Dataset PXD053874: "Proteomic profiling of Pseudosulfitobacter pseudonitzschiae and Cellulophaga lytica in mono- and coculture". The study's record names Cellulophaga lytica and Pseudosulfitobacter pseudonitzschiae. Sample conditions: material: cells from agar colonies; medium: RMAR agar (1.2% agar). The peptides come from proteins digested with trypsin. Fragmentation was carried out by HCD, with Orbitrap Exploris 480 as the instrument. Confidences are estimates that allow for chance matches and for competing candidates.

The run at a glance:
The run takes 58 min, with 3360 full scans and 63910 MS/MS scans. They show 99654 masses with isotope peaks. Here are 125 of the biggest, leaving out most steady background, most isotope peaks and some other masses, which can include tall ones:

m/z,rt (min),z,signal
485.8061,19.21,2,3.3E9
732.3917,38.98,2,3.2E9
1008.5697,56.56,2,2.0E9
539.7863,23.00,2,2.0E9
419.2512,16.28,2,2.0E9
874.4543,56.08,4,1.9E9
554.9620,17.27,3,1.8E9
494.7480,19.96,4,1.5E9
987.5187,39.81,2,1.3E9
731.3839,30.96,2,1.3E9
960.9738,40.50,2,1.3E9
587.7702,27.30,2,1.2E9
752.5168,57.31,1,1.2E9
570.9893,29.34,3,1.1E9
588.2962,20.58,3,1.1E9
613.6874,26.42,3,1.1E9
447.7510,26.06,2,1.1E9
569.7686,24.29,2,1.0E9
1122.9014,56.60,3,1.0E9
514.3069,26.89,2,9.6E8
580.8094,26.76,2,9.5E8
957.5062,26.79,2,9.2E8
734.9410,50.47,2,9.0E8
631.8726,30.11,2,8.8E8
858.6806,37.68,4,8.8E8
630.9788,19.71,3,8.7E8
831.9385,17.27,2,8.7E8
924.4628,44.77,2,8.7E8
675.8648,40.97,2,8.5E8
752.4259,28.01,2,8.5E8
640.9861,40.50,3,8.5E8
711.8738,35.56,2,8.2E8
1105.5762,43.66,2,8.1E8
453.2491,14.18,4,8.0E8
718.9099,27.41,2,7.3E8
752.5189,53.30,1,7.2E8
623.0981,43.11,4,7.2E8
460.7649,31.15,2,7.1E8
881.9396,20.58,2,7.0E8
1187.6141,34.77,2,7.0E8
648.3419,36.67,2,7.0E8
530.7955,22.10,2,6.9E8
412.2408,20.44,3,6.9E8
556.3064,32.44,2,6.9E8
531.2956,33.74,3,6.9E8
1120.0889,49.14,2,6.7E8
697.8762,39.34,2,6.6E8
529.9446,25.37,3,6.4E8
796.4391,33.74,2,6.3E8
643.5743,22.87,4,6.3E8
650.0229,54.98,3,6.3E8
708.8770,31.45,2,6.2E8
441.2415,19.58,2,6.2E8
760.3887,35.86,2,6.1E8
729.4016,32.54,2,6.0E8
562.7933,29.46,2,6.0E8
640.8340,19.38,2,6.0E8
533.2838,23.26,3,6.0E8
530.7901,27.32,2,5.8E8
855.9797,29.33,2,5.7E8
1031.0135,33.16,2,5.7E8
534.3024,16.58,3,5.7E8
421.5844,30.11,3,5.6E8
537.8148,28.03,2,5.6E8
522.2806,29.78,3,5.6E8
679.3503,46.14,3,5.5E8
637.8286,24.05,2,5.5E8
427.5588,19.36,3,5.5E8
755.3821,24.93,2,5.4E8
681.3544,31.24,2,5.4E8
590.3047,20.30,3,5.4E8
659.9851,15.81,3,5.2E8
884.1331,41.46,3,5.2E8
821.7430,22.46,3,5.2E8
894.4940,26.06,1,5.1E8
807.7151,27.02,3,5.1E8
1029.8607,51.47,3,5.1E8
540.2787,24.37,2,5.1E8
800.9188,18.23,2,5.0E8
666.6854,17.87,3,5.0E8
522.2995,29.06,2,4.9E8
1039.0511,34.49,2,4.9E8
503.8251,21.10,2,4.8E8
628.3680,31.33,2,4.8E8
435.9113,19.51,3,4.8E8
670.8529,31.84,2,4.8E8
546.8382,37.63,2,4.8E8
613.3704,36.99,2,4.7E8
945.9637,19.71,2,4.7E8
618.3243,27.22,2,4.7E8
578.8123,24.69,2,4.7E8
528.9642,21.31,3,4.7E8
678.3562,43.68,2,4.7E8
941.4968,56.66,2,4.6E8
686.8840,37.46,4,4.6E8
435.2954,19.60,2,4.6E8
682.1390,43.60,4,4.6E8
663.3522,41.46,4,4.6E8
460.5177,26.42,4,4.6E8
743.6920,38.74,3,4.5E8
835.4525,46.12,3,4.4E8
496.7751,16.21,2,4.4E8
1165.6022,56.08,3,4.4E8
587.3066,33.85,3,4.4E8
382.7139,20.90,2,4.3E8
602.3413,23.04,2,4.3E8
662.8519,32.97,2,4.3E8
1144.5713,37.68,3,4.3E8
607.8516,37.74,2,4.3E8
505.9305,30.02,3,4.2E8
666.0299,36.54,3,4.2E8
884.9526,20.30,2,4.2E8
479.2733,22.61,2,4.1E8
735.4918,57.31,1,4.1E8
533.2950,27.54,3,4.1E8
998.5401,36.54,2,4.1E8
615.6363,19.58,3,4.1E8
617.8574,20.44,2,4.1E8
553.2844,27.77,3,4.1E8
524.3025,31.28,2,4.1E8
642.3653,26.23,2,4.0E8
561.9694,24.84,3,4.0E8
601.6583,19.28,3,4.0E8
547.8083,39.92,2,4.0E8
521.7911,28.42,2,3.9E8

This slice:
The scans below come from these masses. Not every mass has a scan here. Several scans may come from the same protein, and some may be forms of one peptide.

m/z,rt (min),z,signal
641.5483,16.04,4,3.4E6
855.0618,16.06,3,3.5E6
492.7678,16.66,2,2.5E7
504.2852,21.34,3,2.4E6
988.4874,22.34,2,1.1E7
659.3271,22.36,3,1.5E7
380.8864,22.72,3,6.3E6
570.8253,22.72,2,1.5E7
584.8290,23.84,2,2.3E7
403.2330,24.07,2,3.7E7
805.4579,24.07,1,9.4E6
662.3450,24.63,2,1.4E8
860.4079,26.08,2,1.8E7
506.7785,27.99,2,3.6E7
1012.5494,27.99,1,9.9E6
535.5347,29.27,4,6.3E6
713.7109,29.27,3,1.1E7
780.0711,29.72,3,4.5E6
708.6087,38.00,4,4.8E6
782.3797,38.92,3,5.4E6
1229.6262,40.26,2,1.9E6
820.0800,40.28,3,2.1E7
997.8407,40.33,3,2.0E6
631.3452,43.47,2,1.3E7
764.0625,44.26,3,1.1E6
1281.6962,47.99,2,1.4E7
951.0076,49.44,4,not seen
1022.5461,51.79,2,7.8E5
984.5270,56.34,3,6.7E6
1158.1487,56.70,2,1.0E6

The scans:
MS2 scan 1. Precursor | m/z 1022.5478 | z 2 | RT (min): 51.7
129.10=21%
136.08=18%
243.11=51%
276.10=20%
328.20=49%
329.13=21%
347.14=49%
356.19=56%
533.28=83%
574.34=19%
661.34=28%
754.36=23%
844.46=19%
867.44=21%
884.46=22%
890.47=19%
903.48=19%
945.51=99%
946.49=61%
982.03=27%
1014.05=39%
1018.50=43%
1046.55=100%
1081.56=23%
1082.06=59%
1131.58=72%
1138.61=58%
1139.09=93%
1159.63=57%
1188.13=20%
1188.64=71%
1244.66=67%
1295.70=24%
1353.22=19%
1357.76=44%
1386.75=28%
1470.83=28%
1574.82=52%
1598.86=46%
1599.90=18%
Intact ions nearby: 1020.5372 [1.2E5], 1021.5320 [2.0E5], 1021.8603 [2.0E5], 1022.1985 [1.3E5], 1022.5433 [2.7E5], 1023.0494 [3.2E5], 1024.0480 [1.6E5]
Ions assigned:
y5: 533.28
y6 +Q: 661.34
y8 +EI: 903.48
y9 +D: 1018.50
y10 +L: 1131.58
y11 +I: 1244.66
y12 +L: 1357.76
y13 +L: 1470.83
b2 +C[+71.0371]T: 276.10
b3 +A: 347.14
b3-H2O: 329.13
prec-NH3 2+: 1014.05
Ranked matches:
1) C[+71.0371]TAVGALLILDEIQPGFGR: probable
From: Acetylornithine transaminase (Celly_0281, F0RH78)

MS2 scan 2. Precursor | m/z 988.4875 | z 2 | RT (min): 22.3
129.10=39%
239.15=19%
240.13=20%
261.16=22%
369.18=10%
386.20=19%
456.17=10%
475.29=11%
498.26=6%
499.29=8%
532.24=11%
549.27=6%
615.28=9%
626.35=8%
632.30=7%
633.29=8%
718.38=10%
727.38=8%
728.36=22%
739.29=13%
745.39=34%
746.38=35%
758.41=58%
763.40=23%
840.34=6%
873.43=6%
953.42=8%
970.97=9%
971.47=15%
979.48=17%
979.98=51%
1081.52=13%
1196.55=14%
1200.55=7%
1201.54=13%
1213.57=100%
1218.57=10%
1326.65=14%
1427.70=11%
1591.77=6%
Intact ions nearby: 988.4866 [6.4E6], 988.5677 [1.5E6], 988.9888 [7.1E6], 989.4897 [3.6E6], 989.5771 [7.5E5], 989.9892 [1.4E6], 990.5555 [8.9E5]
Ions assigned:
y2 +KN: 261.16
y4 +TL: 475.29
y7 +PAD: 758.41
y8 +D: 873.43
y11 +PEN: 1213.57
y12 +L: 1326.65
y13 +T: 1427.70
b3 +QKE: 386.20
b4 +Y: 549.27
b6 +TL: 763.40
b10: 1218.57
y11-NH3: 1196.55
b2-H2O: 239.15
b2-NH3: 240.13
b3-NH3: 369.18
b4-NH3: 532.24
b5-H2O: 632.30
b5-NH3: 633.29
b6-H2O: 745.39
b6-NH3: 746.38
b10-H2O: 1200.55
b10-NH3: 1201.54
prec-H2O 2+: 979.48
prec-NH3 2+: 979.98
int(PEND): 456.17
int(PADTL): 498.26
int(PADTLK): 626.35
Ranked matches:
1) QKEYTLPENDPADTLKN: secure
From: Mammalian cell entry related domain protein (Celly_2603, F0R9S5)

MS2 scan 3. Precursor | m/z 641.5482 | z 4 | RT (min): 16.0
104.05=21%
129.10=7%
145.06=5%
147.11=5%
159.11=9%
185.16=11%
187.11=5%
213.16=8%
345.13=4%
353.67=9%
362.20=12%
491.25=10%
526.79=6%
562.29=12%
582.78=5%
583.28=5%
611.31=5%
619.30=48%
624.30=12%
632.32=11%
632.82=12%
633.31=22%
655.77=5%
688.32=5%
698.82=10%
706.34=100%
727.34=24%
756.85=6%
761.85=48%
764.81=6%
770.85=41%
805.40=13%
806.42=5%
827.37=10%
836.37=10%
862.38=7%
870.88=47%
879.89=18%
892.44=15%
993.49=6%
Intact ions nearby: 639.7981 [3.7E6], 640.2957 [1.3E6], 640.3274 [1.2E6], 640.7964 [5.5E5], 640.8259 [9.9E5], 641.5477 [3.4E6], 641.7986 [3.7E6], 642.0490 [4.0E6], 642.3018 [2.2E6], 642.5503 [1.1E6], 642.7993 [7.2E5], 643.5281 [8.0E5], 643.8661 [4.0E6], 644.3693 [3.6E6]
Ions assigned:
y1 +K: 147.11
y3 +SQ: 362.20
y4 +E: 491.25
y5 +A: 562.29
y6 +G: 619.30
y7 +S: 706.34
y7 2+: 353.67
y8 +V: 805.40
y9 +S: 892.44
b2 +IV: 213.16
b9: 993.49
b11 2+ +GN: 582.78
b12 2+ +T: 633.31
b13 2+ +M: 698.82
b14 2+ +G: 727.34
b15 2+ +S: 770.85
b16 2+ +M: 836.37
b17 2+ +S: 879.89
y1-H2O: 129.10
y7-H2O: 688.32
b12-H2O 2+: 624.30
b15-H2O 2+: 761.85
b16-H2O 2+: 827.37
b17-H2O 2+: 870.88
a2: 185.16
int(GS): 145.06
int(SV-CO): 159.11
int(SV): 187.11
Imm-M: 104.05
b11 2+ M+1: 583.28
Ranked matches:
1) IVAAHNSYHGNTMGSMSVSGAESQK: secure
From: Acetylornithine transaminase (Celly_0281, F0RH78)

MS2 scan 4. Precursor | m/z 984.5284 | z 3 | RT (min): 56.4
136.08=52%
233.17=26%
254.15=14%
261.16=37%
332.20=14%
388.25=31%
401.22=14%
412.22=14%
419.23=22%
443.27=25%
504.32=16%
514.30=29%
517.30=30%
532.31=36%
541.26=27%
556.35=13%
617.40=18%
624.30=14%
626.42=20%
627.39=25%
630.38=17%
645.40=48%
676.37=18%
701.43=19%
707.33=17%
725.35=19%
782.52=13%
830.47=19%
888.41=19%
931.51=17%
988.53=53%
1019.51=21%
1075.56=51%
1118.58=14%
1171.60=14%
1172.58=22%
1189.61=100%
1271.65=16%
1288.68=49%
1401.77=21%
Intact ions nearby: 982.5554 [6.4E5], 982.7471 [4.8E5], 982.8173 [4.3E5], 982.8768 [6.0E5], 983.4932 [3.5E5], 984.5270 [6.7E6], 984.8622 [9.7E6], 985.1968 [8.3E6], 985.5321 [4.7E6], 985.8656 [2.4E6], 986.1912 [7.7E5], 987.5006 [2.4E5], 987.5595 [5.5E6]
Ions assigned:
y4: 388.25
y5 +E: 517.30
y6 +I: 630.38
y7 +A: 701.43
y8 +E: 830.47
y9 +T: 931.51
y10 +G: 988.53
y11 +S: 1075.56
y12 +N: 1189.61
y13 +V: 1288.68
y14 +L: 1401.77
b2 +FL: 261.16
b3 +A: 332.20
b4 +S: 419.23
b5 +L: 532.31
b6 +L: 645.40
y12-H2O: 1171.60
y12-NH3: 1172.58
y13-NH3: 1271.65
b4-H2O: 401.22
b5-H2O: 514.30
b6-H2O: 627.39
a2: 233.17
a5: 504.32
a6: 617.40
int(LPSN): 412.22
int(PSNLE): 541.26
Imm-Y: 136.08
Ranked matches:
1) FLASLLPSNLETTYLVNSGTEAIEGALK: secure
From: Acetylornithine transaminase (Celly_0281, F0RH78)

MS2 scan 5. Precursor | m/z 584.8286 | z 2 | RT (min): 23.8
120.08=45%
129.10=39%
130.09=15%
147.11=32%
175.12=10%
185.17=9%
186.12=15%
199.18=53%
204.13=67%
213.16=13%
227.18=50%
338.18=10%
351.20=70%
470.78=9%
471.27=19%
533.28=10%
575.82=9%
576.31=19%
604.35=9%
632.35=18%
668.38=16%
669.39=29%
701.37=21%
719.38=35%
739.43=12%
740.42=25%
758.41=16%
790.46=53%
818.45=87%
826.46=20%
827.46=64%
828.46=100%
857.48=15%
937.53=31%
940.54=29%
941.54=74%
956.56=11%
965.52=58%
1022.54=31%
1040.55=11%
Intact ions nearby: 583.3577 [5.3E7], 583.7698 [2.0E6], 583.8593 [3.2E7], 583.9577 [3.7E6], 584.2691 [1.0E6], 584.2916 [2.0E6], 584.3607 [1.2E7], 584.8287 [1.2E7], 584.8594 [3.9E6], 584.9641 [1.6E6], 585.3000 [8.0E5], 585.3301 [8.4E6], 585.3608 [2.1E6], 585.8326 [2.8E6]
Ions assigned:
y1 +K: 147.11
y2 +G: 204.13
y3 +F: 351.20
b4: 533.28
b5 +V: 632.35
b6 +S: 719.38
b7 +V: 818.45
b8 +F: 965.52
b9 +G: 1022.54
y1-H2O: 129.10
y1-NH3: 130.09
y2-H2O: 186.12
b6-H2O: 701.37
a5: 604.35
a7: 790.46
a8: 937.53
prec-H2O 2+: 575.82
prec-NH3 2+: 576.31
Imm-F: 120.08
Ranked matches:
1) RYVNVSVFGK: secure
From: Mammalian cell entry related domain protein (Celly_2603, F0R9S5)

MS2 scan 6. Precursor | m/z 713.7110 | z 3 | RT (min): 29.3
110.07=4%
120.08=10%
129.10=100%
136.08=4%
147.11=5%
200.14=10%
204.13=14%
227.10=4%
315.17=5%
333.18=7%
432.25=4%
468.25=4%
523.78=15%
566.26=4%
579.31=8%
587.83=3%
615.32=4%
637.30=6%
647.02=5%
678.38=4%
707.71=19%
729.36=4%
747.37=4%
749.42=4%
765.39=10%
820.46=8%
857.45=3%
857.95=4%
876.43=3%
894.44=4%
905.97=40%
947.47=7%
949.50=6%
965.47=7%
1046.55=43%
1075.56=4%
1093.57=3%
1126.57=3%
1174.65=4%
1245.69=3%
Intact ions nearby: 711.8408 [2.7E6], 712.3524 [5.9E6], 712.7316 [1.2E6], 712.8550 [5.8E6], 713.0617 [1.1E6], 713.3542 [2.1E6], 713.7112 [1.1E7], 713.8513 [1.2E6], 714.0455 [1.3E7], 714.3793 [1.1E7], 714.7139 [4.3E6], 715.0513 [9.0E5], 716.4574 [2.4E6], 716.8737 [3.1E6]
Ions assigned:
y1 +K: 147.11
y2 +G: 204.13
y3 +E: 333.18
y4 +V: 432.25
y5 +F: 579.31
y6 +V: 678.38
y7 +A: 749.42
y8 +A: 820.46
y9 +E: 949.50
y10 +P: 1046.55
y10 2+: 523.78
y11 +K: 1174.65
y11 2+: 587.83
y12 +A: 1245.69
y16 2+: 857.45
y17 2+ +P: 905.97
y18 3+ +K: 647.02
b7: 747.37
b8 +F: 894.44
b9 +A: 965.47
b10 +K: 1093.57
y1-H2O: 129.10
y3-H2O: 315.17
b7-H2O: 729.36
b8-H2O: 876.43
b9-H2O: 947.47
b10-H2O: 1075.56
prec-H2O 3+: 707.71
int(AK): 200.14
int(PE): 227.10
int(PEAAV): 468.25
int(PSSFF): 566.26
int(PEAAVF): 615.32
int(PSSFFA): 637.30
Imm-F: 120.08
y16 2+ M+1: 857.95
Ranked matches:
1) EAKPSSFFAKPEAAVFVEGK: secure
From: Threonine synthase (Celly_0274, F0RH71)

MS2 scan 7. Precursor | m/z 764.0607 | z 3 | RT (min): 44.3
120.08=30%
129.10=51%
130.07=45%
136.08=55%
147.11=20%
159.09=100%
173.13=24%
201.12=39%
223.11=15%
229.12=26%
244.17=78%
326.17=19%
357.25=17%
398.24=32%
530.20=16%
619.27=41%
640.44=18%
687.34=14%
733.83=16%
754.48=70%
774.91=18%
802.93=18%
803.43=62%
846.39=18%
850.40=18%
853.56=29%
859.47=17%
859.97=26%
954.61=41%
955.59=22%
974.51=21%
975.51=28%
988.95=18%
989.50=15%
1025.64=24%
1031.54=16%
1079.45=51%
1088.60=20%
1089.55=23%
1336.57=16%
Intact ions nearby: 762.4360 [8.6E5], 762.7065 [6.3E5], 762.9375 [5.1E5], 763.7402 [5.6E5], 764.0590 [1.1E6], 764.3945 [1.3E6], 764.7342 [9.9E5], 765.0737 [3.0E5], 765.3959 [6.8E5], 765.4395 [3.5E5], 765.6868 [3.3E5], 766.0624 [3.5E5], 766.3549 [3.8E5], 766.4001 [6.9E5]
Ions assigned:
y1 +K: 147.11
y2 +P: 244.17
y3 +L: 357.25
y6 +GLL: 640.44
y7 +N: 754.48
y8 +V: 853.56
y9 +T: 954.61
y10 +A: 1025.64
b5: 687.34
b6 +Y: 850.40
b8 +ND: 1079.45
b10 +WA: 1336.57
y1-H2O: 129.10
a2: 223.11
int(TV-CO): 173.13
int(TV): 201.12
int(NGLL): 398.24
Imm-Y: 136.08
Imm-W: 159.09
Ranked matches:
1) YSWIHYNDWATVNGLLLPK: secure
From: Threonine synthase (Celly_0274, F0RH71)

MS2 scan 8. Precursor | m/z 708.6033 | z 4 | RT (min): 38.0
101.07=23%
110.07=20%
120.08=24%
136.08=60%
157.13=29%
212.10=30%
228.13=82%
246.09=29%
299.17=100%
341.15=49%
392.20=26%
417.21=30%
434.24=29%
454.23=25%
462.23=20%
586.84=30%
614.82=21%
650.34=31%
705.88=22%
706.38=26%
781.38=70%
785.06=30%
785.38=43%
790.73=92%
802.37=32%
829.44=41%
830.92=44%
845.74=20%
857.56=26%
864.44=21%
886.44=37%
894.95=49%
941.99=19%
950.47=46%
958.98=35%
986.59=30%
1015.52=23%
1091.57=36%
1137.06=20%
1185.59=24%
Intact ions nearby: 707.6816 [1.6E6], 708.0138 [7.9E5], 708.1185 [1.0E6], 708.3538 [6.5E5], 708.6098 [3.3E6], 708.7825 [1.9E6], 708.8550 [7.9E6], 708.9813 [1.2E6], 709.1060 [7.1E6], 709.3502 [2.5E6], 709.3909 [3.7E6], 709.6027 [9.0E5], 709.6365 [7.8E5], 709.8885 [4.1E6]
Ions assigned:
y3 +NMK: 392.20
y5 +WK: 706.38
y7 +SA: 864.44
y10 +GGI: 1091.57
y11 2+ +H: 614.82
y12 2+ +A: 650.34
y14 2+ +FD: 781.38
y15 2+ +V: 830.92
y16 2+ +Q: 894.95
y17 2+ +Q: 958.98
y18 2+ +L: 1015.52
y20 2+ +NE: 1137.06
y21 2+ +P: 1185.59
y21 3+: 790.73
b2 +IN: 228.13
b3 +A: 299.17
b4 +Y: 462.23
b7 +PNE: 802.37
y16-NH3 2+: 886.44
y17-NH3 2+: 950.47
a4: 434.24
int(PN): 212.10
int(NM): 246.09
int(PNE): 341.15
int(PNEL): 454.23
Imm-Q: 101.07
Imm-H: 110.07
Imm-F: 120.08
Imm-Y: 136.08
Ranked matches:
1) INAYPNELQQVFDAHGGISAWKNMK: secure
From: Threonine synthase (Celly_0274, F0RH71)

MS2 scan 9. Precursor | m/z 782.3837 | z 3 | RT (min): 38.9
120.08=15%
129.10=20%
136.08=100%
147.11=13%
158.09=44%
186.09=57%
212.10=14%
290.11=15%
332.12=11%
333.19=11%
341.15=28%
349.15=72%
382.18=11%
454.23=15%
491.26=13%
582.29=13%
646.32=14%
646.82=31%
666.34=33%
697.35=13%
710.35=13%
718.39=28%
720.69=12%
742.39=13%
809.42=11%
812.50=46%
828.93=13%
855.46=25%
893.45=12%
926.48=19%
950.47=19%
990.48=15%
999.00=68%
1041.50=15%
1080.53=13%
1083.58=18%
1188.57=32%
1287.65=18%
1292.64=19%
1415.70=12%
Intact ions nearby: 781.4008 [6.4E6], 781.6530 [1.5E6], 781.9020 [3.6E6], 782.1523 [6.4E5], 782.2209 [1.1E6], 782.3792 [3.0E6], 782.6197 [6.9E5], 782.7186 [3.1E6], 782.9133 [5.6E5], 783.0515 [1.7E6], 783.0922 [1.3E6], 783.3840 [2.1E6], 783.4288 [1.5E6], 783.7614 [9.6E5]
Ions assigned:
y1 +K: 147.11
y2 +W: 333.19
y4 +SA: 491.26
y7 +GGI: 718.39
y8 +H: 855.46
y9 +A: 926.48
y10 +D: 1041.50
y11 +F: 1188.57
y12 +V: 1287.65
y13 +Q: 1415.70
y15 2+ +LQ: 828.93
y16 2+ +E: 893.45
y17 2+ +N: 950.47
y18 2+ +P: 999.00
y18 3+: 666.34
y19 2+ +Y: 1080.53
y19 3+: 720.69
b2 +NA: 186.09
b3 +Y: 349.15
y1-H2O: 129.10
y18-NH3 2+: 990.48
b3-NH3: 332.12
a2: 158.09
int(PN): 212.10
int(PNE): 341.15
int(PNEL): 454.23
int(PNELQ): 582.29
int(PNELQQ): 710.35
Imm-F: 120.08
Imm-Y: 136.08
Ranked matches:
1) NAYPNELQQVFDAHGGISAWK: secure
From: Threonine synthase (Celly_0274, F0RH71)

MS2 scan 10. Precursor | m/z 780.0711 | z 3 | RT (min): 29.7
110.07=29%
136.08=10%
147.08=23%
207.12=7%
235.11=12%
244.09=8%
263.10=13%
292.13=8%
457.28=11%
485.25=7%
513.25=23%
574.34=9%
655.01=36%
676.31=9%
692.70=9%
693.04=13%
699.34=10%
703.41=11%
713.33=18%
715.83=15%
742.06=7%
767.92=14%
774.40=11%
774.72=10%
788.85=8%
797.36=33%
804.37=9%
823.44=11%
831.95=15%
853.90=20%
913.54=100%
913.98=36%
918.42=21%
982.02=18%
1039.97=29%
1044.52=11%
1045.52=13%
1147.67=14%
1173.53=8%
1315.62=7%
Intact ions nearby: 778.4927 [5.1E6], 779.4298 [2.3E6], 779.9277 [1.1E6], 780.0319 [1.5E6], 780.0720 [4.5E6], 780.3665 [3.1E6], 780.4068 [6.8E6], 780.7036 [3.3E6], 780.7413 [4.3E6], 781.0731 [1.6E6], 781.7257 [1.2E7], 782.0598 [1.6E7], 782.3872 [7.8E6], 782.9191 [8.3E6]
Ions assigned:
y6: 703.41
y8 +PL: 913.54
y8 2+: 457.28
y10 +PH: 1147.67
y10 2+: 574.34
y14 2+: 767.92
y15 2+ +Q: 831.95
y17 2+ +HY: 982.02
y17 3+: 655.01
y18 3+ +L: 692.70
b2 +DF: 263.10
b4 +LH: 513.25
b5 +Y: 676.31
b6 +Q: 804.37
b12 2+: 713.33
y15-NH3 2+: 823.44
b10-H2O: 1173.53
a4: 485.25
prec-NH3 3+: 774.40
int(YQ): 292.13
Imm-H: 110.07
Imm-Y: 136.08
y18 3+ M+1: 693.04
Ranked matches:
1) DFLHYQAQTSPHPLTLQVSR: probable
From: Acetylornithine transaminase (Celly_0281, F0RH78)

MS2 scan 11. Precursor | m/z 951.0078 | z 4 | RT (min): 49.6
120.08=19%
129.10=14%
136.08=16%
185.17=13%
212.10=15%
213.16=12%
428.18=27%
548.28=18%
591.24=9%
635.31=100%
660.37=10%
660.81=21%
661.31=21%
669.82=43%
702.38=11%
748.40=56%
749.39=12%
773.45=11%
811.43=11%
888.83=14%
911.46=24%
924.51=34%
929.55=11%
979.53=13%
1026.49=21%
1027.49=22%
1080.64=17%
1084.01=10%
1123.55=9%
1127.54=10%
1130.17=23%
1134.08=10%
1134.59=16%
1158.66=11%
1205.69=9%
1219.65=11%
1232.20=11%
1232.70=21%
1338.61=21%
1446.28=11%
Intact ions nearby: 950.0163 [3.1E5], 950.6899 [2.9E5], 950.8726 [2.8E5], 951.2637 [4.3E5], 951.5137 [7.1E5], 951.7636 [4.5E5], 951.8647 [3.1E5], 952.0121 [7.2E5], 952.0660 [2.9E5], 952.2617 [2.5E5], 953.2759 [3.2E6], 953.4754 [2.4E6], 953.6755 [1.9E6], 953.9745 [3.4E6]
Ions assigned: no ion series assigned
Ranked matches: not identified

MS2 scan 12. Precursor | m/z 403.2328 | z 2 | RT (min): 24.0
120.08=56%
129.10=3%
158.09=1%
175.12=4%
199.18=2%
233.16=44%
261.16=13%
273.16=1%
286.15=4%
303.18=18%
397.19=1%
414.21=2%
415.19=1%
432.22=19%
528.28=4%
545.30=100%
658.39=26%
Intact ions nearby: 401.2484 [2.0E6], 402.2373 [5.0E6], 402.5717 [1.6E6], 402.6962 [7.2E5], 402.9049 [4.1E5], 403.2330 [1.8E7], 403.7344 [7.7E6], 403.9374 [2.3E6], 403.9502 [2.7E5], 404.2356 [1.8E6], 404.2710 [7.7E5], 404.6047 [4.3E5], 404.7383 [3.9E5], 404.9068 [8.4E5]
Ions assigned:
y1 +R: 175.12
y4 +GAE: 432.22
y5 +I: 545.30
y5 2+: 273.16
y6 +L: 658.39
b2 +FL: 261.16
y1-NH3: 158.09
y2-H2O: 286.15
y4-H2O: 414.21
y4-NH3: 415.19
y5-NH3: 528.28
a2: 233.16
Imm-F: 120.08
Ranked matches:
1) FLIGAER: probable
From: Uncharacterized protein (JQX14_22645, A0A9Q2NY36, Pseudosulfitobacter pseudonitzschiae)

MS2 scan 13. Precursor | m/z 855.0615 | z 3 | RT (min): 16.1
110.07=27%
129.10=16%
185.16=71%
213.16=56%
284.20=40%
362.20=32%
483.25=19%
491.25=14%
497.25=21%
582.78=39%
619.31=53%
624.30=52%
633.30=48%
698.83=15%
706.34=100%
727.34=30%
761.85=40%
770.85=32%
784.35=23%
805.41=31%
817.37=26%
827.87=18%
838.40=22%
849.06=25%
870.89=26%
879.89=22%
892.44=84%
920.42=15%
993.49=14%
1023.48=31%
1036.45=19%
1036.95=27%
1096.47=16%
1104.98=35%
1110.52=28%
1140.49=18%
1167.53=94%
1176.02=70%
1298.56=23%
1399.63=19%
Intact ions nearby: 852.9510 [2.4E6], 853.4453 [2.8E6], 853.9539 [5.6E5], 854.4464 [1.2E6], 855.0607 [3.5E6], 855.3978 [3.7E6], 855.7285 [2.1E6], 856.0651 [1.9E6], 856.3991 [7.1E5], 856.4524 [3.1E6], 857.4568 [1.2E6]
The same neutral mass as scan 3, in a different charge state and at about the same time. The peaks in common include that scan's b15 2+, b17 2+, y3, y4, y6, y7, y8 and y9.
Ions assigned:
y3 +SQK: 362.20
y4 +E: 491.25
y6 +GA: 619.31
y7 +S: 706.34
y8 +V: 805.41
y9 +S: 892.44
y10 +M: 1023.48
y11 +S: 1110.52
y12 +G: 1167.53
y13 +M: 1298.56
y14 +T: 1399.63
y20 2+: 1036.45
y21 2+ +H: 1104.98
y22 2+ +A: 1140.49
y23 2+ +A: 1176.02
y24 3+ +V: 817.37
b2 +IV: 213.16
b3 +A: 284.20
b9: 993.49
b9 2+: 497.25
b11 2+ +GN: 582.78
b12 2+ +T: 633.30
b13 2+ +M: 698.83
b14 2+ +G: 727.34
b15 2+ +S: 770.85
b17 2+ +MS: 879.89
b21 2+: 1036.95
y1-H2O: 129.10
y21-NH3 2+: 1096.47
b12-H2O 2+: 624.30
b15-H2O 2+: 761.85
b16-NH3 2+: 827.87
b17-H2O 2+: 870.89
b18-H2O 2+: 920.42
a2: 185.16
prec-H2O 3+: 849.06
Imm-H: 110.07
Ranked matches:
1) IVAAHNSYHGNTMGSMSVSGAESQK: secure
From: Acetylornithine transaminase (Celly_0281, F0RH78)

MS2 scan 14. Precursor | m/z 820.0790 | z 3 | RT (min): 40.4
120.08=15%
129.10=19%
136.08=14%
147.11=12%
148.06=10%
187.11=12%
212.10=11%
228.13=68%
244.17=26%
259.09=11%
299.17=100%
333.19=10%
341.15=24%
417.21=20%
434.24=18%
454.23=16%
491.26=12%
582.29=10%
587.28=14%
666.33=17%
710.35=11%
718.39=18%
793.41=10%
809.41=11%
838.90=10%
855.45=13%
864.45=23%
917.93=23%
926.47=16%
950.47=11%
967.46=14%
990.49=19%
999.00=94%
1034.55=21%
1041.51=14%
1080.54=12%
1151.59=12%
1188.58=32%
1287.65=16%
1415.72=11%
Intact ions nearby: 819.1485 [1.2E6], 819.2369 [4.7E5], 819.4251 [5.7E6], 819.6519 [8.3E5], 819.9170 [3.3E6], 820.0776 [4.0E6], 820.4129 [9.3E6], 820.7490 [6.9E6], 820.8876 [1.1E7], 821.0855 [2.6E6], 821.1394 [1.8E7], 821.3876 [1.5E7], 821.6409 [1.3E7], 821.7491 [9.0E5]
Compared with scan 9, this peptide measures about 113.09 Da heavier. Recurring here: that scan's y7, y8, y10, y11, y12, y13, y17 2+ and y18 2+. Moved by the same mass: that scan's b2 to 299.17 (b3 here).
Ions assigned:
y1 +K: 147.11
y2 +W: 333.19
y4 +SA: 491.26
y7 +GGI: 718.39
y8 +H: 855.45
y10 +DA: 1041.51
y11 +F: 1188.58
y12 +V: 1287.65
y13 +Q: 1415.72
y17 2+: 950.47
y18 2+ +P: 999.00
b2 +IN: 228.13
b3 +A: 299.17
y1-H2O: 129.10
y18-NH3 2+: 990.49
int(PN): 212.10
int(PNE): 341.15
int(PNEL): 454.23
int(PNELQ): 582.29
int(PNELQQ): 710.35
Imm-F: 120.08
Imm-Y: 136.08
Ranked matches:
1) INAYPNELQQVFDAHGGISAWK: secure
From: Threonine synthase (Celly_0274, F0RH71)

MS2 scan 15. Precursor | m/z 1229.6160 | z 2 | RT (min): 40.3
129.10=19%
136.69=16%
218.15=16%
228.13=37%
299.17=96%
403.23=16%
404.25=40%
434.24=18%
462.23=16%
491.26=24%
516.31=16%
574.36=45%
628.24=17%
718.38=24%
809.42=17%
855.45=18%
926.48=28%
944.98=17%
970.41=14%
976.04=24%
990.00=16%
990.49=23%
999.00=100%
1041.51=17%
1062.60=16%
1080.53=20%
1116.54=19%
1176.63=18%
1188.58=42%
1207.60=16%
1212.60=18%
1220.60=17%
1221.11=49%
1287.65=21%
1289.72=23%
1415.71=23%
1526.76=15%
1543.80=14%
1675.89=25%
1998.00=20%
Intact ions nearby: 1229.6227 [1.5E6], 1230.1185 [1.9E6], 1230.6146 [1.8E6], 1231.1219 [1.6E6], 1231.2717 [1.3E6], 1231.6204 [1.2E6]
Same neutral mass as scan 14, in a different charge state and at about the same time. Recurring here: that scan's y4, y7, y8, y10, y11, y12, y13 and y18 2+.
Ions assigned:
y4: 491.26
y7 +GGI: 718.38
y8 +H: 855.45
y9 +A: 926.48
y10 +D: 1041.51
y11 +F: 1188.58
y12 +V: 1287.65
y13 +Q: 1415.71
y18 2+: 999.00
y19 2+ +Y: 1080.53
b2 +IN: 228.13
b3 +A: 299.17
b4 +Y: 462.23
y1-H2O: 129.10
y14-NH3: 1526.76
y18-H2O 2+: 990.00
y18-NH3 2+: 990.49
a4: 434.24
prec-H2O 2+: 1220.60
prec-NH3 2+: 1221.11
Ranked matches:
1) INAYPNELQQVFDAHGGISAWK: secure
From: Threonine synthase (Celly_0274, F0RH71)

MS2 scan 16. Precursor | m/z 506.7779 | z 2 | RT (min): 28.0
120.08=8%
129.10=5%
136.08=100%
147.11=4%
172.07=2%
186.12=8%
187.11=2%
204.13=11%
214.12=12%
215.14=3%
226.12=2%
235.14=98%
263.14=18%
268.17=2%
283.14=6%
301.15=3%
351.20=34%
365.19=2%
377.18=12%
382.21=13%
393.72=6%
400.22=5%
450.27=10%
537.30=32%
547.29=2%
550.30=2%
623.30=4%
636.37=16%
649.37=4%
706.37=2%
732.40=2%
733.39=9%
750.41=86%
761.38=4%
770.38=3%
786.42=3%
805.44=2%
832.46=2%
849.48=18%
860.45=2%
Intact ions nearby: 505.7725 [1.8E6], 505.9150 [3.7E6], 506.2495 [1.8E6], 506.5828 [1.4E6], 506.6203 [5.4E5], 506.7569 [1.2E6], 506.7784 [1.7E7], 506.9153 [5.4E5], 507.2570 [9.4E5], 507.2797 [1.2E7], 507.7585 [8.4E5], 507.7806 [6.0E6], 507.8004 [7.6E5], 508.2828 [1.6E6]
Compared with scan 5, this peptide measures about 156.10 Da lighter. The peaks in common include that scan's y1, y2 and y3. Shifted by that mass: scan 5's b4 to 377.18 (b3 here).
Ions assigned:
y1 +K: 147.11
y2 +G: 204.13
y3 +F: 351.20
y4 +V: 450.27
y5 +S: 537.30
y6 +V: 636.37
y7 +N: 750.41
y8 +V: 849.48
b2 +YV: 263.14
b3 +N: 377.18
y1-H2O: 129.10
y2-H2O: 186.12
y2-NH3: 187.11
y7-NH3: 733.39
y8-NH3: 832.46
a2: 235.14
int(VN): 214.12
int(NVS-H2O): 283.14
int(NVS): 301.15
int(VNVS): 400.22
Imm-F: 120.08
Imm-Y: 136.08
Ranked matches:
1) YVNVSVFGK: secure
From: Mammalian cell entry related domain protein (Celly_2603, F0R9S5)

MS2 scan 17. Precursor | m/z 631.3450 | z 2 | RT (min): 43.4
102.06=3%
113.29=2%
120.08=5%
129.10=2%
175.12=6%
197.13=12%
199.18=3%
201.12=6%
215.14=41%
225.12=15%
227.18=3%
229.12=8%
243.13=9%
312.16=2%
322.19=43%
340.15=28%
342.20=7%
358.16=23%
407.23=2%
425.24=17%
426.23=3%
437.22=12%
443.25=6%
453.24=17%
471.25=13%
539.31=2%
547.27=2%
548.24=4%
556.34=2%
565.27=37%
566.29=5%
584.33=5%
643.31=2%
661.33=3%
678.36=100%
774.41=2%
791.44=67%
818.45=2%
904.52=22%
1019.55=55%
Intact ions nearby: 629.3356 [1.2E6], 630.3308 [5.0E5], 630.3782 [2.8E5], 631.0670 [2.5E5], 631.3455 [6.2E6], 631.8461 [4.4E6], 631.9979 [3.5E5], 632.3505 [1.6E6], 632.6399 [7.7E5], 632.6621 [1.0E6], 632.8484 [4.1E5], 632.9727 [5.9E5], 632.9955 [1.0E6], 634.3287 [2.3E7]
Ions assigned:
y1 +R: 175.12
y2 +F: 322.19
y3 +D: 437.22
y4 +Q: 565.27
y5 +L: 678.36
y6 +L: 791.44
y7 +L: 904.52
y8 +D: 1019.55
b2 +EL: 243.13
b3 +D: 358.16
b4 +L: 471.25
b5 +L: 584.33
y4-H2O: 547.27
y4-NH3: 548.24
y5-NH3: 661.33
y6-NH3: 774.41
b2-H2O: 225.12
b3-H2O: 340.15
b4-H2O: 453.24
a1: 102.06
a2: 215.14
a4: 443.25
a5: 556.34
int(LL-CO): 199.18
int(LD-CO): 201.12
int(LL): 227.18
int(LD): 229.12
int(LDL): 342.20
Imm-F: 120.08
Ranked matches:
1) ELDLLLQDFR: secure
From: Mammalian cell entry related domain protein (Celly_2603, F0R9S5)

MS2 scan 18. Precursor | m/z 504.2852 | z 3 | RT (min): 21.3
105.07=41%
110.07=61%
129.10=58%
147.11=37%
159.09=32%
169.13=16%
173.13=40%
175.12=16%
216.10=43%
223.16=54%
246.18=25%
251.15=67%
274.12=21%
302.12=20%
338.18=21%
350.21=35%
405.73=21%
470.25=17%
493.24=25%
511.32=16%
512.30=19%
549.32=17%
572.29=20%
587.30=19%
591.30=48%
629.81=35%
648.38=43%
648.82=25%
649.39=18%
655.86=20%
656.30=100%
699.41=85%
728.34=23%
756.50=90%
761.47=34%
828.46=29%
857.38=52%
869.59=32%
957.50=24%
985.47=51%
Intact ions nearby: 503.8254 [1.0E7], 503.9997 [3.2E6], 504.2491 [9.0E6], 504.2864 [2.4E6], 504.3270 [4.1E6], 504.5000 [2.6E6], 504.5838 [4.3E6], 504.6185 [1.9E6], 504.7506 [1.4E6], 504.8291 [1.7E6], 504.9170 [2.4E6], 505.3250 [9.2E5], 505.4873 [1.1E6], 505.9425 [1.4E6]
Ions assigned:
y1 +K: 147.11
y9 2+: 512.30
y11 2+ +TW: 655.86
y1-H2O: 129.10
b4-H2O: 470.25
a2: 173.13
Imm-H: 110.07
Imm-W: 159.09
Ranked matches:
1) SITWHNVKEGVIK: uncertain
From: Threonine synthase (Celly_0274, F0RH71), if the peptide is right
Another precursor seems to contribute: HLGVAAVIVK, charge 2, m/z 503.83; its peaks: y2 246.18, b2 251.15, b6 549.32, y8 756.50, b8 761.47, y9 869.59

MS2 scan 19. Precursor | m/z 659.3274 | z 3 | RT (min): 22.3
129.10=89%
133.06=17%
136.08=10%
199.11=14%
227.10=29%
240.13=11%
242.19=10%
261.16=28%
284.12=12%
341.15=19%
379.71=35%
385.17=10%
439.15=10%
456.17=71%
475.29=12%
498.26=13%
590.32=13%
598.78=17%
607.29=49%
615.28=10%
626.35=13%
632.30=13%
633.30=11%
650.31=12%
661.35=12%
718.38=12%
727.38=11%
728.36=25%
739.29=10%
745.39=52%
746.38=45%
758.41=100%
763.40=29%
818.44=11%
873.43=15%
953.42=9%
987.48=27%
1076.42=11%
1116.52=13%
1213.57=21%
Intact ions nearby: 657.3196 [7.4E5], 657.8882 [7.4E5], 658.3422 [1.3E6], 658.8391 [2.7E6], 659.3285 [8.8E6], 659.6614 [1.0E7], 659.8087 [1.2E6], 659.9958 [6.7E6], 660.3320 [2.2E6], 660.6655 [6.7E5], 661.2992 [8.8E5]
The same neutral mass as scan 2, at another charge and at about the same time. The peaks in common include that scan's b6, y2, y4, y7, y8 and y11.
Ions assigned:
y1 +N: 133.06
y2 +K: 261.16
y4 +TL: 475.29
y5 +D: 590.32
y6 +A: 661.35
y7 +P: 758.41
y7 2+: 379.71
y8 +D: 873.43
y9 +N: 987.48
y10 +E: 1116.52
y11 +P: 1213.57
y11 2+: 607.29
b5: 650.31
b6 +L: 763.40
y11-NH3 2+: 598.78
b2-NH3: 240.13
b5-H2O: 632.30
b6-H2O: 745.39
int(PE-CO): 199.11
int(PE): 227.10
int(LK): 242.19
int(DPA): 284.12
int(PEN): 341.15
int(PADT): 385.17
int(PEND): 456.17
int(PADTL): 498.26
int(PADTLK): 626.35
Imm-Y: 136.08
Ranked matches:
1) QKEYTLPENDPADTLKN: secure
From: Mammalian cell entry related domain protein (Celly_2603, F0R9S5)

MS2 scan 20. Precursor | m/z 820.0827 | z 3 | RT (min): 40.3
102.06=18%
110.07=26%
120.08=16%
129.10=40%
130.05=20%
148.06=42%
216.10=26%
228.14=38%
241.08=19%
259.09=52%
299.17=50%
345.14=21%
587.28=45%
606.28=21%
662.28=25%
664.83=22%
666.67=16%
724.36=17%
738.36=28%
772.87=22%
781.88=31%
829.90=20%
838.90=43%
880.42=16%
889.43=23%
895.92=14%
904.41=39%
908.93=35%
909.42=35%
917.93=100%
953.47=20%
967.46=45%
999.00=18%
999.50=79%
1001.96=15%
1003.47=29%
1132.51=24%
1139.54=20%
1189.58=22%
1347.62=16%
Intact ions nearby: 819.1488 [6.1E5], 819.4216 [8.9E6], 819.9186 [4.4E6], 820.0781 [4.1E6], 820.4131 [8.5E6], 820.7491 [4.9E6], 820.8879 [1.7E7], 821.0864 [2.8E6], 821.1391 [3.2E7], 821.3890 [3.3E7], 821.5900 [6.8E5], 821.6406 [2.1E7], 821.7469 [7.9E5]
Same neutral mass as scan 15, at another charge and at about the same time. Recurring here: that scan's b2, b3 and y18 2+.
Ions assigned:
y18 2+: 999.00
b2 +IN: 228.14
b3 +A: 299.17
y1-H2O: 129.10
Imm-E: 102.06
Imm-H: 110.07
Imm-F: 120.08
Ranked matches:
1) INAYPNELQQVFDAHGGISAWK: uncertain
From: Threonine synthase (Celly_0274, F0RH71), if the peptide is right
Another precursor seems to contribute: KVTMQNLFHDGGFSNTGVSQEVIEHFTEE, charge 4, m/z 820.89; its peaks: y1 148.06, y5 662.28, y7 904.41, y8 1003.47, y9 1132.51

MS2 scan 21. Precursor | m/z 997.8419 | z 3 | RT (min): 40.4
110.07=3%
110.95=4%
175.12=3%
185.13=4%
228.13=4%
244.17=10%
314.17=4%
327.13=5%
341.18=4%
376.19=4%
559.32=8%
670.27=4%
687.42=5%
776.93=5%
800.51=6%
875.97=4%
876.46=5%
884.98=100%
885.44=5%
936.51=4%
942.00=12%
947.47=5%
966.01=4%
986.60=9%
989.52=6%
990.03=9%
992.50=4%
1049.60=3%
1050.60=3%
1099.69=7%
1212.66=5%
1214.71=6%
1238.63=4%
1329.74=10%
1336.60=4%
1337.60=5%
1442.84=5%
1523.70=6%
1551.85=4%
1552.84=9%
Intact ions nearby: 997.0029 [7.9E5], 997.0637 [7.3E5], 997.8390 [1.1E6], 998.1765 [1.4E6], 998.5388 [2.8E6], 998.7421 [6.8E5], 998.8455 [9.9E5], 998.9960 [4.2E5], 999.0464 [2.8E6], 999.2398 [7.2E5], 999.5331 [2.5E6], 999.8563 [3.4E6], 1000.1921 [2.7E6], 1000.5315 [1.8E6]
Ions assigned:
y2 +PK: 244.17
Imm-H: 110.07
Ranked matches:
1) SGEVSNKYSWIHYNDWATVNGLLLPK: uncertain
From: Threonine synthase (Celly_0274, F0RH71), if the peptide is right

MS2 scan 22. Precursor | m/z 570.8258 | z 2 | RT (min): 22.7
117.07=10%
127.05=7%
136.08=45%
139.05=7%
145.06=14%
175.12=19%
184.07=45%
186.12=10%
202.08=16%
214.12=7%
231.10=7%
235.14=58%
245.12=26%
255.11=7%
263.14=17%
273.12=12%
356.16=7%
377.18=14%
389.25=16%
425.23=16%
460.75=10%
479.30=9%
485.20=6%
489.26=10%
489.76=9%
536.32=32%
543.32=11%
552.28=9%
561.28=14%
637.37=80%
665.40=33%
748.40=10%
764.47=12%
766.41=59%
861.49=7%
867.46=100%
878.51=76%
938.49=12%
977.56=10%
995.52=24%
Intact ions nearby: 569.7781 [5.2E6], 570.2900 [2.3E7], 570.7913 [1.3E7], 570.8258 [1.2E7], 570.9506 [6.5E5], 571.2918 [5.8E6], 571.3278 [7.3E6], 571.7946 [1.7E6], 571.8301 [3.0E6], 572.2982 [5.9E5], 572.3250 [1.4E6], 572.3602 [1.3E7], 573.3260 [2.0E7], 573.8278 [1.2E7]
Against scan 16, the neutral mass is about 128.10 Da heavier. Recurring here: that scan's b2 and b3. Shifted by that mass: scan 16's y3 to 479.30 (y4 here), y5 to 665.40 (y6 here), y6 to 764.47 (y7 here), y7 to 878.51 (y8 here).
Ions assigned:
y4: 479.30
y6 +SV: 665.40
y7 +V: 764.47
y8 +N: 878.51
b2 +YV: 263.14
b3 +N: 377.18
y8-NH3: 861.49
b9-NH3 2+: 489.26
a2: 235.14
Imm-Y: 136.08
Ranked matches:
1) YVNVSVFGKK: secure
From: Mammalian cell entry related domain protein (Celly_2603, F0R9S5)
Another precursor seems to contribute: GSGATETFTIR, charge 2, m/z 570.29; its peaks: b2 145.06, y1 175.12, b3 202.08, b4 273.12, y3 389.25, y4 536.32, y5 637.37, y6 766.41, y7 867.46, y8 938.49, y9 995.52

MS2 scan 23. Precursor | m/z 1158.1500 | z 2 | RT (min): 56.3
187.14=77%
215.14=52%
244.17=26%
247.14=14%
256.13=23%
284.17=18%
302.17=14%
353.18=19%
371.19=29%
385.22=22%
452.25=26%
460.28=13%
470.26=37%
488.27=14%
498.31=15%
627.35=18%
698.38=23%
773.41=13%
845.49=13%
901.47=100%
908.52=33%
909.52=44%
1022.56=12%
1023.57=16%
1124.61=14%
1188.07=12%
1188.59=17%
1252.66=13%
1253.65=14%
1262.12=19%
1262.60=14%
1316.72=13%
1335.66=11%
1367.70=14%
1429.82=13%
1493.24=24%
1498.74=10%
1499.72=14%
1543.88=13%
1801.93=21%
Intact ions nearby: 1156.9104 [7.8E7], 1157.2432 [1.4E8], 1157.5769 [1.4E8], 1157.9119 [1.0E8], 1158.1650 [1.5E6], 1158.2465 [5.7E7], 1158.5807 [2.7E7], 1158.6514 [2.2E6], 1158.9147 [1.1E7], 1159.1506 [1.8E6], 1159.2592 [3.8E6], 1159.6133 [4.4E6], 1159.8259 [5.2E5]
Ions assigned:
y2 +PK: 244.17
y9: 845.49
y13: 1316.72
y14 +L: 1429.82
b2 +IT: 215.14
b8: 773.41
a2: 187.14
Ranked matches:
1) ITTDTAAVILETIQGGAGFIVPK: probable
From: Acetylornithine transaminase (Celly_0281, F0RH78)
Another precursor seems to contribute: TLSSVINSFFGTNQLSQFMDQTNPLAEITHK, charge 3, m/z 1156.91; its peaks: y2 284.17, b3 302.17, y3 385.22, b5 488.27, y5 627.35, y6 698.38, y8 908.52, y9 1022.56

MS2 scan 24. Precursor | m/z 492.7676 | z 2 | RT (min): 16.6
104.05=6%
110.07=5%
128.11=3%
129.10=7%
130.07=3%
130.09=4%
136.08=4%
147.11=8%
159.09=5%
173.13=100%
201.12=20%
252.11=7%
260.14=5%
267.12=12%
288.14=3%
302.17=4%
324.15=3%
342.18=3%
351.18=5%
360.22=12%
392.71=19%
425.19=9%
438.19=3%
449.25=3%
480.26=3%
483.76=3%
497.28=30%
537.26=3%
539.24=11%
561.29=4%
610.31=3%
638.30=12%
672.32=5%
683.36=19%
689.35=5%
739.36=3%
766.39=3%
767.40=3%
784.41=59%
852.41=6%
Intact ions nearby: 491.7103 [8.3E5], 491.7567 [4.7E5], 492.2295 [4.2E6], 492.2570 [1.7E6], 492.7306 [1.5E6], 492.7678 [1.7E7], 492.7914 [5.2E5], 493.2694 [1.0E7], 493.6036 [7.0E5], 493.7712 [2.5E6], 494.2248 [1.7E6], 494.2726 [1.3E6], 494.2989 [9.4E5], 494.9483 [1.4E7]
Ions assigned:
y1 +K: 147.11
y3 +NV: 360.22
y4 +H: 497.28
y5 +W: 683.36
y5 2+: 342.18
y6 +T: 784.41
y6 2+: 392.71
y7 2+ +I: 449.25
b2 +SI: 201.12
b3 +T: 302.17
b6 +WHN: 739.36
y1-H2O: 129.10
y1-NH3: 130.09
y4-NH3: 480.26
y6-H2O: 766.39
a2: 173.13
prec-H2O 2+: 483.76
int(HN): 252.11
int(TW-CO): 260.14
int(TW): 288.14
int(WH): 324.15
int(HNV): 351.18
int(TWH): 425.19
int(WHN): 438.19
int(WHNV): 537.26
int(TWHN): 539.24
Imm-H: 110.07
Imm-W: 159.09
Ranked matches:
1) SITWHNVK: secure
From: Threonine synthase (Celly_0274, F0RH71)

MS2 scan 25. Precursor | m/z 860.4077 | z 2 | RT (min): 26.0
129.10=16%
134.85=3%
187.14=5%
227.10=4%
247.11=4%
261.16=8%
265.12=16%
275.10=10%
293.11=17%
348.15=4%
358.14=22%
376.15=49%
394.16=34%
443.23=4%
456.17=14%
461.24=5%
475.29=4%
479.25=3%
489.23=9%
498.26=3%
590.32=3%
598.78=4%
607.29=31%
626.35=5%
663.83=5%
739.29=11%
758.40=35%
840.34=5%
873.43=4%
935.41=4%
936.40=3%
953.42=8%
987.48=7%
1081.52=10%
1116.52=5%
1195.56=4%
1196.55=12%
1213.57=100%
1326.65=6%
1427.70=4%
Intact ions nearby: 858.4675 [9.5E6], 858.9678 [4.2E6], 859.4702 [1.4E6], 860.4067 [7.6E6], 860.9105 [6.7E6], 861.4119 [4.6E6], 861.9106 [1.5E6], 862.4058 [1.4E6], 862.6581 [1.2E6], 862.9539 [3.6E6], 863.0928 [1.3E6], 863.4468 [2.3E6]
Compared with scan 19, this peptide measures about 256.16 Da lighter. Recurring here: scan 19's y4, y5, y7, y8, y9, y10, y11 and y11 2+. Shifted by that mass: that scan's b5 to 394.16 (b3 here).
Ions assigned:
y2 +KN: 261.16
y4 +TL: 475.29
y5 +D: 590.32
y7 +PA: 758.40
y8 +D: 873.43
y9 +N: 987.48
y10 +E: 1116.52
y11 +P: 1213.57
y11 2+: 607.29
y12 +L: 1326.65
y12 2+: 663.83
y13 +T: 1427.70
b2 +EY: 293.11
b3 +T: 394.16
y11-H2O: 1195.56
y11-NH3: 1196.55
y11-NH3 2+: 598.78
b2-H2O: 275.10
b3-H2O: 376.15
b4-H2O: 489.23
a2: 265.12
int(PE): 227.10
int(PEND): 456.17
int(PADTL): 498.26
int(PADTLK): 626.35
Ranked matches:
1) EYTLPENDPADTLKN: secure
From: Mammalian cell entry related domain protein (Celly_2603, F0R9S5)

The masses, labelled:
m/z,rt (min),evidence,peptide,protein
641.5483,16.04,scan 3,IVAAHNSYHGNTMGSMSVSGAESQK,Acetylornithine transaminase (F0RH78)
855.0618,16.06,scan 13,IVAAHNSYHGNTMGSMSVSGAESQK,Acetylornithine transaminase (F0RH78)
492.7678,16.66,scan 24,SITWHNVK,Threonine synthase (F0RH71)
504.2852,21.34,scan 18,SITWHNVKEGVIK (uncertain),"Threonine synthase (F0RH71), if the peptide is right"
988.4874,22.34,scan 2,QKEYTLPENDPADTLKN,Mammalian cell entry related domain protein (F0R9S5)
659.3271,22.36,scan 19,QKEYTLPENDPADTLKN,Mammalian cell entry related domain protein (F0R9S5)
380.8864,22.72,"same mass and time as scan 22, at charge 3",YVNVSVFGKK,Mammalian cell entry related domain protein (F0R9S5)
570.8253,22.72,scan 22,YVNVSVFGKK,Mammalian cell entry related domain protein (F0R9S5)
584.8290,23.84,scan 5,RYVNVSVFGK,Mammalian cell entry related domain protein (F0R9S5)
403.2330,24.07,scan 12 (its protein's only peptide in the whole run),FLIGAER,Uncharacterized protein (A0A9Q2NY36) (rests on one peptide)
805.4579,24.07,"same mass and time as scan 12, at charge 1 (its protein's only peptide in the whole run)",FLIGAER,Uncharacterized protein (A0A9Q2NY36) (rests on one peptide)
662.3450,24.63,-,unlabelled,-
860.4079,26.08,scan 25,EYTLPENDPADTLKN,Mammalian cell entry related domain protein (F0R9S5)
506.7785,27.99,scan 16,YVNVSVFGK,Mammalian cell entry related domain protein (F0R9S5)
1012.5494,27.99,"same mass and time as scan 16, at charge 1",YVNVSVFGK,Mammalian cell entry related domain protein (F0R9S5)
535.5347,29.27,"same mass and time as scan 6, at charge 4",EAKPSSFFAKPEAAVFVEGK,Threonine synthase (F0RH71)
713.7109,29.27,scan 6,EAKPSSFFAKPEAAVFVEGK,Threonine synthase (F0RH71)
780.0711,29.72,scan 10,DFLHYQAQTSPHPLTLQVSR,Acetylornithine transaminase (F0RH78)
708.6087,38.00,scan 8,INAYPNELQQVFDAHGGISAWKNMK,Threonine synthase (F0RH71)
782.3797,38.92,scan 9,NAYPNELQQVFDAHGGISAWK,Threonine synthase (F0RH71)
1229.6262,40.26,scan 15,INAYPNELQQVFDAHGGISAWK,Threonine synthase (F0RH71)
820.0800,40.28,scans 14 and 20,INAYPNELQQVFDAHGGISAWK,Threonine synthase (F0RH71)
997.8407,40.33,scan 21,SGEVSNKYSWIHYNDWATVNGLLLPK (uncertain),"Threonine synthase (F0RH71), if the peptide is right"
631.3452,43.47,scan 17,ELDLLLQDFR,Mammalian cell entry related domain protein (F0R9S5)
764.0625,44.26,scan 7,YSWIHYNDWATVNGLLLPK,Threonine synthase (F0RH71)
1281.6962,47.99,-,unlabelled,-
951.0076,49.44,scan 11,unlabelled,-
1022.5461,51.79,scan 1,C[+71.0371]TAVGALLILDEIQPGFGR,Acetylornithine transaminase (F0RH78)
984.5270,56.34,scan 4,FLASLLPSNLETTYLVNSGTEAIEGALK,Acetylornithine transaminase (F0RH78)
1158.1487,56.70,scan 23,ITTDTAAVILETIQGGAGFIVPK,Acetylornithine transaminase (F0RH78)

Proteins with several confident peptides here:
- Scans 1, 3, 4, 10, 13 and 23: 5 peptides of Acetylornithine transaminase (Celly_0281, F0RH78). These scans cover residues 4-23, 87-114, 125-149, 173-195 and 206-224 of its 393 residues.
- Scans 2, 5, 16, 17, 19, 22 and 25: 6 peptides of Mammalian cell entry related domain protein (Celly_2603, F0R9S5). These scans cover residues 280-289 and 294-321 of its 321 residues.
- Scans 6, 7, 8, 9, 14, 15 and 24: 6 peptides of Threonine synthase (Celly_0274, F0RH71). These scans cover residues 38-62, 200-226 and 247-266 of its 269 residues. Scans 18, 20 and 21 may belong here too.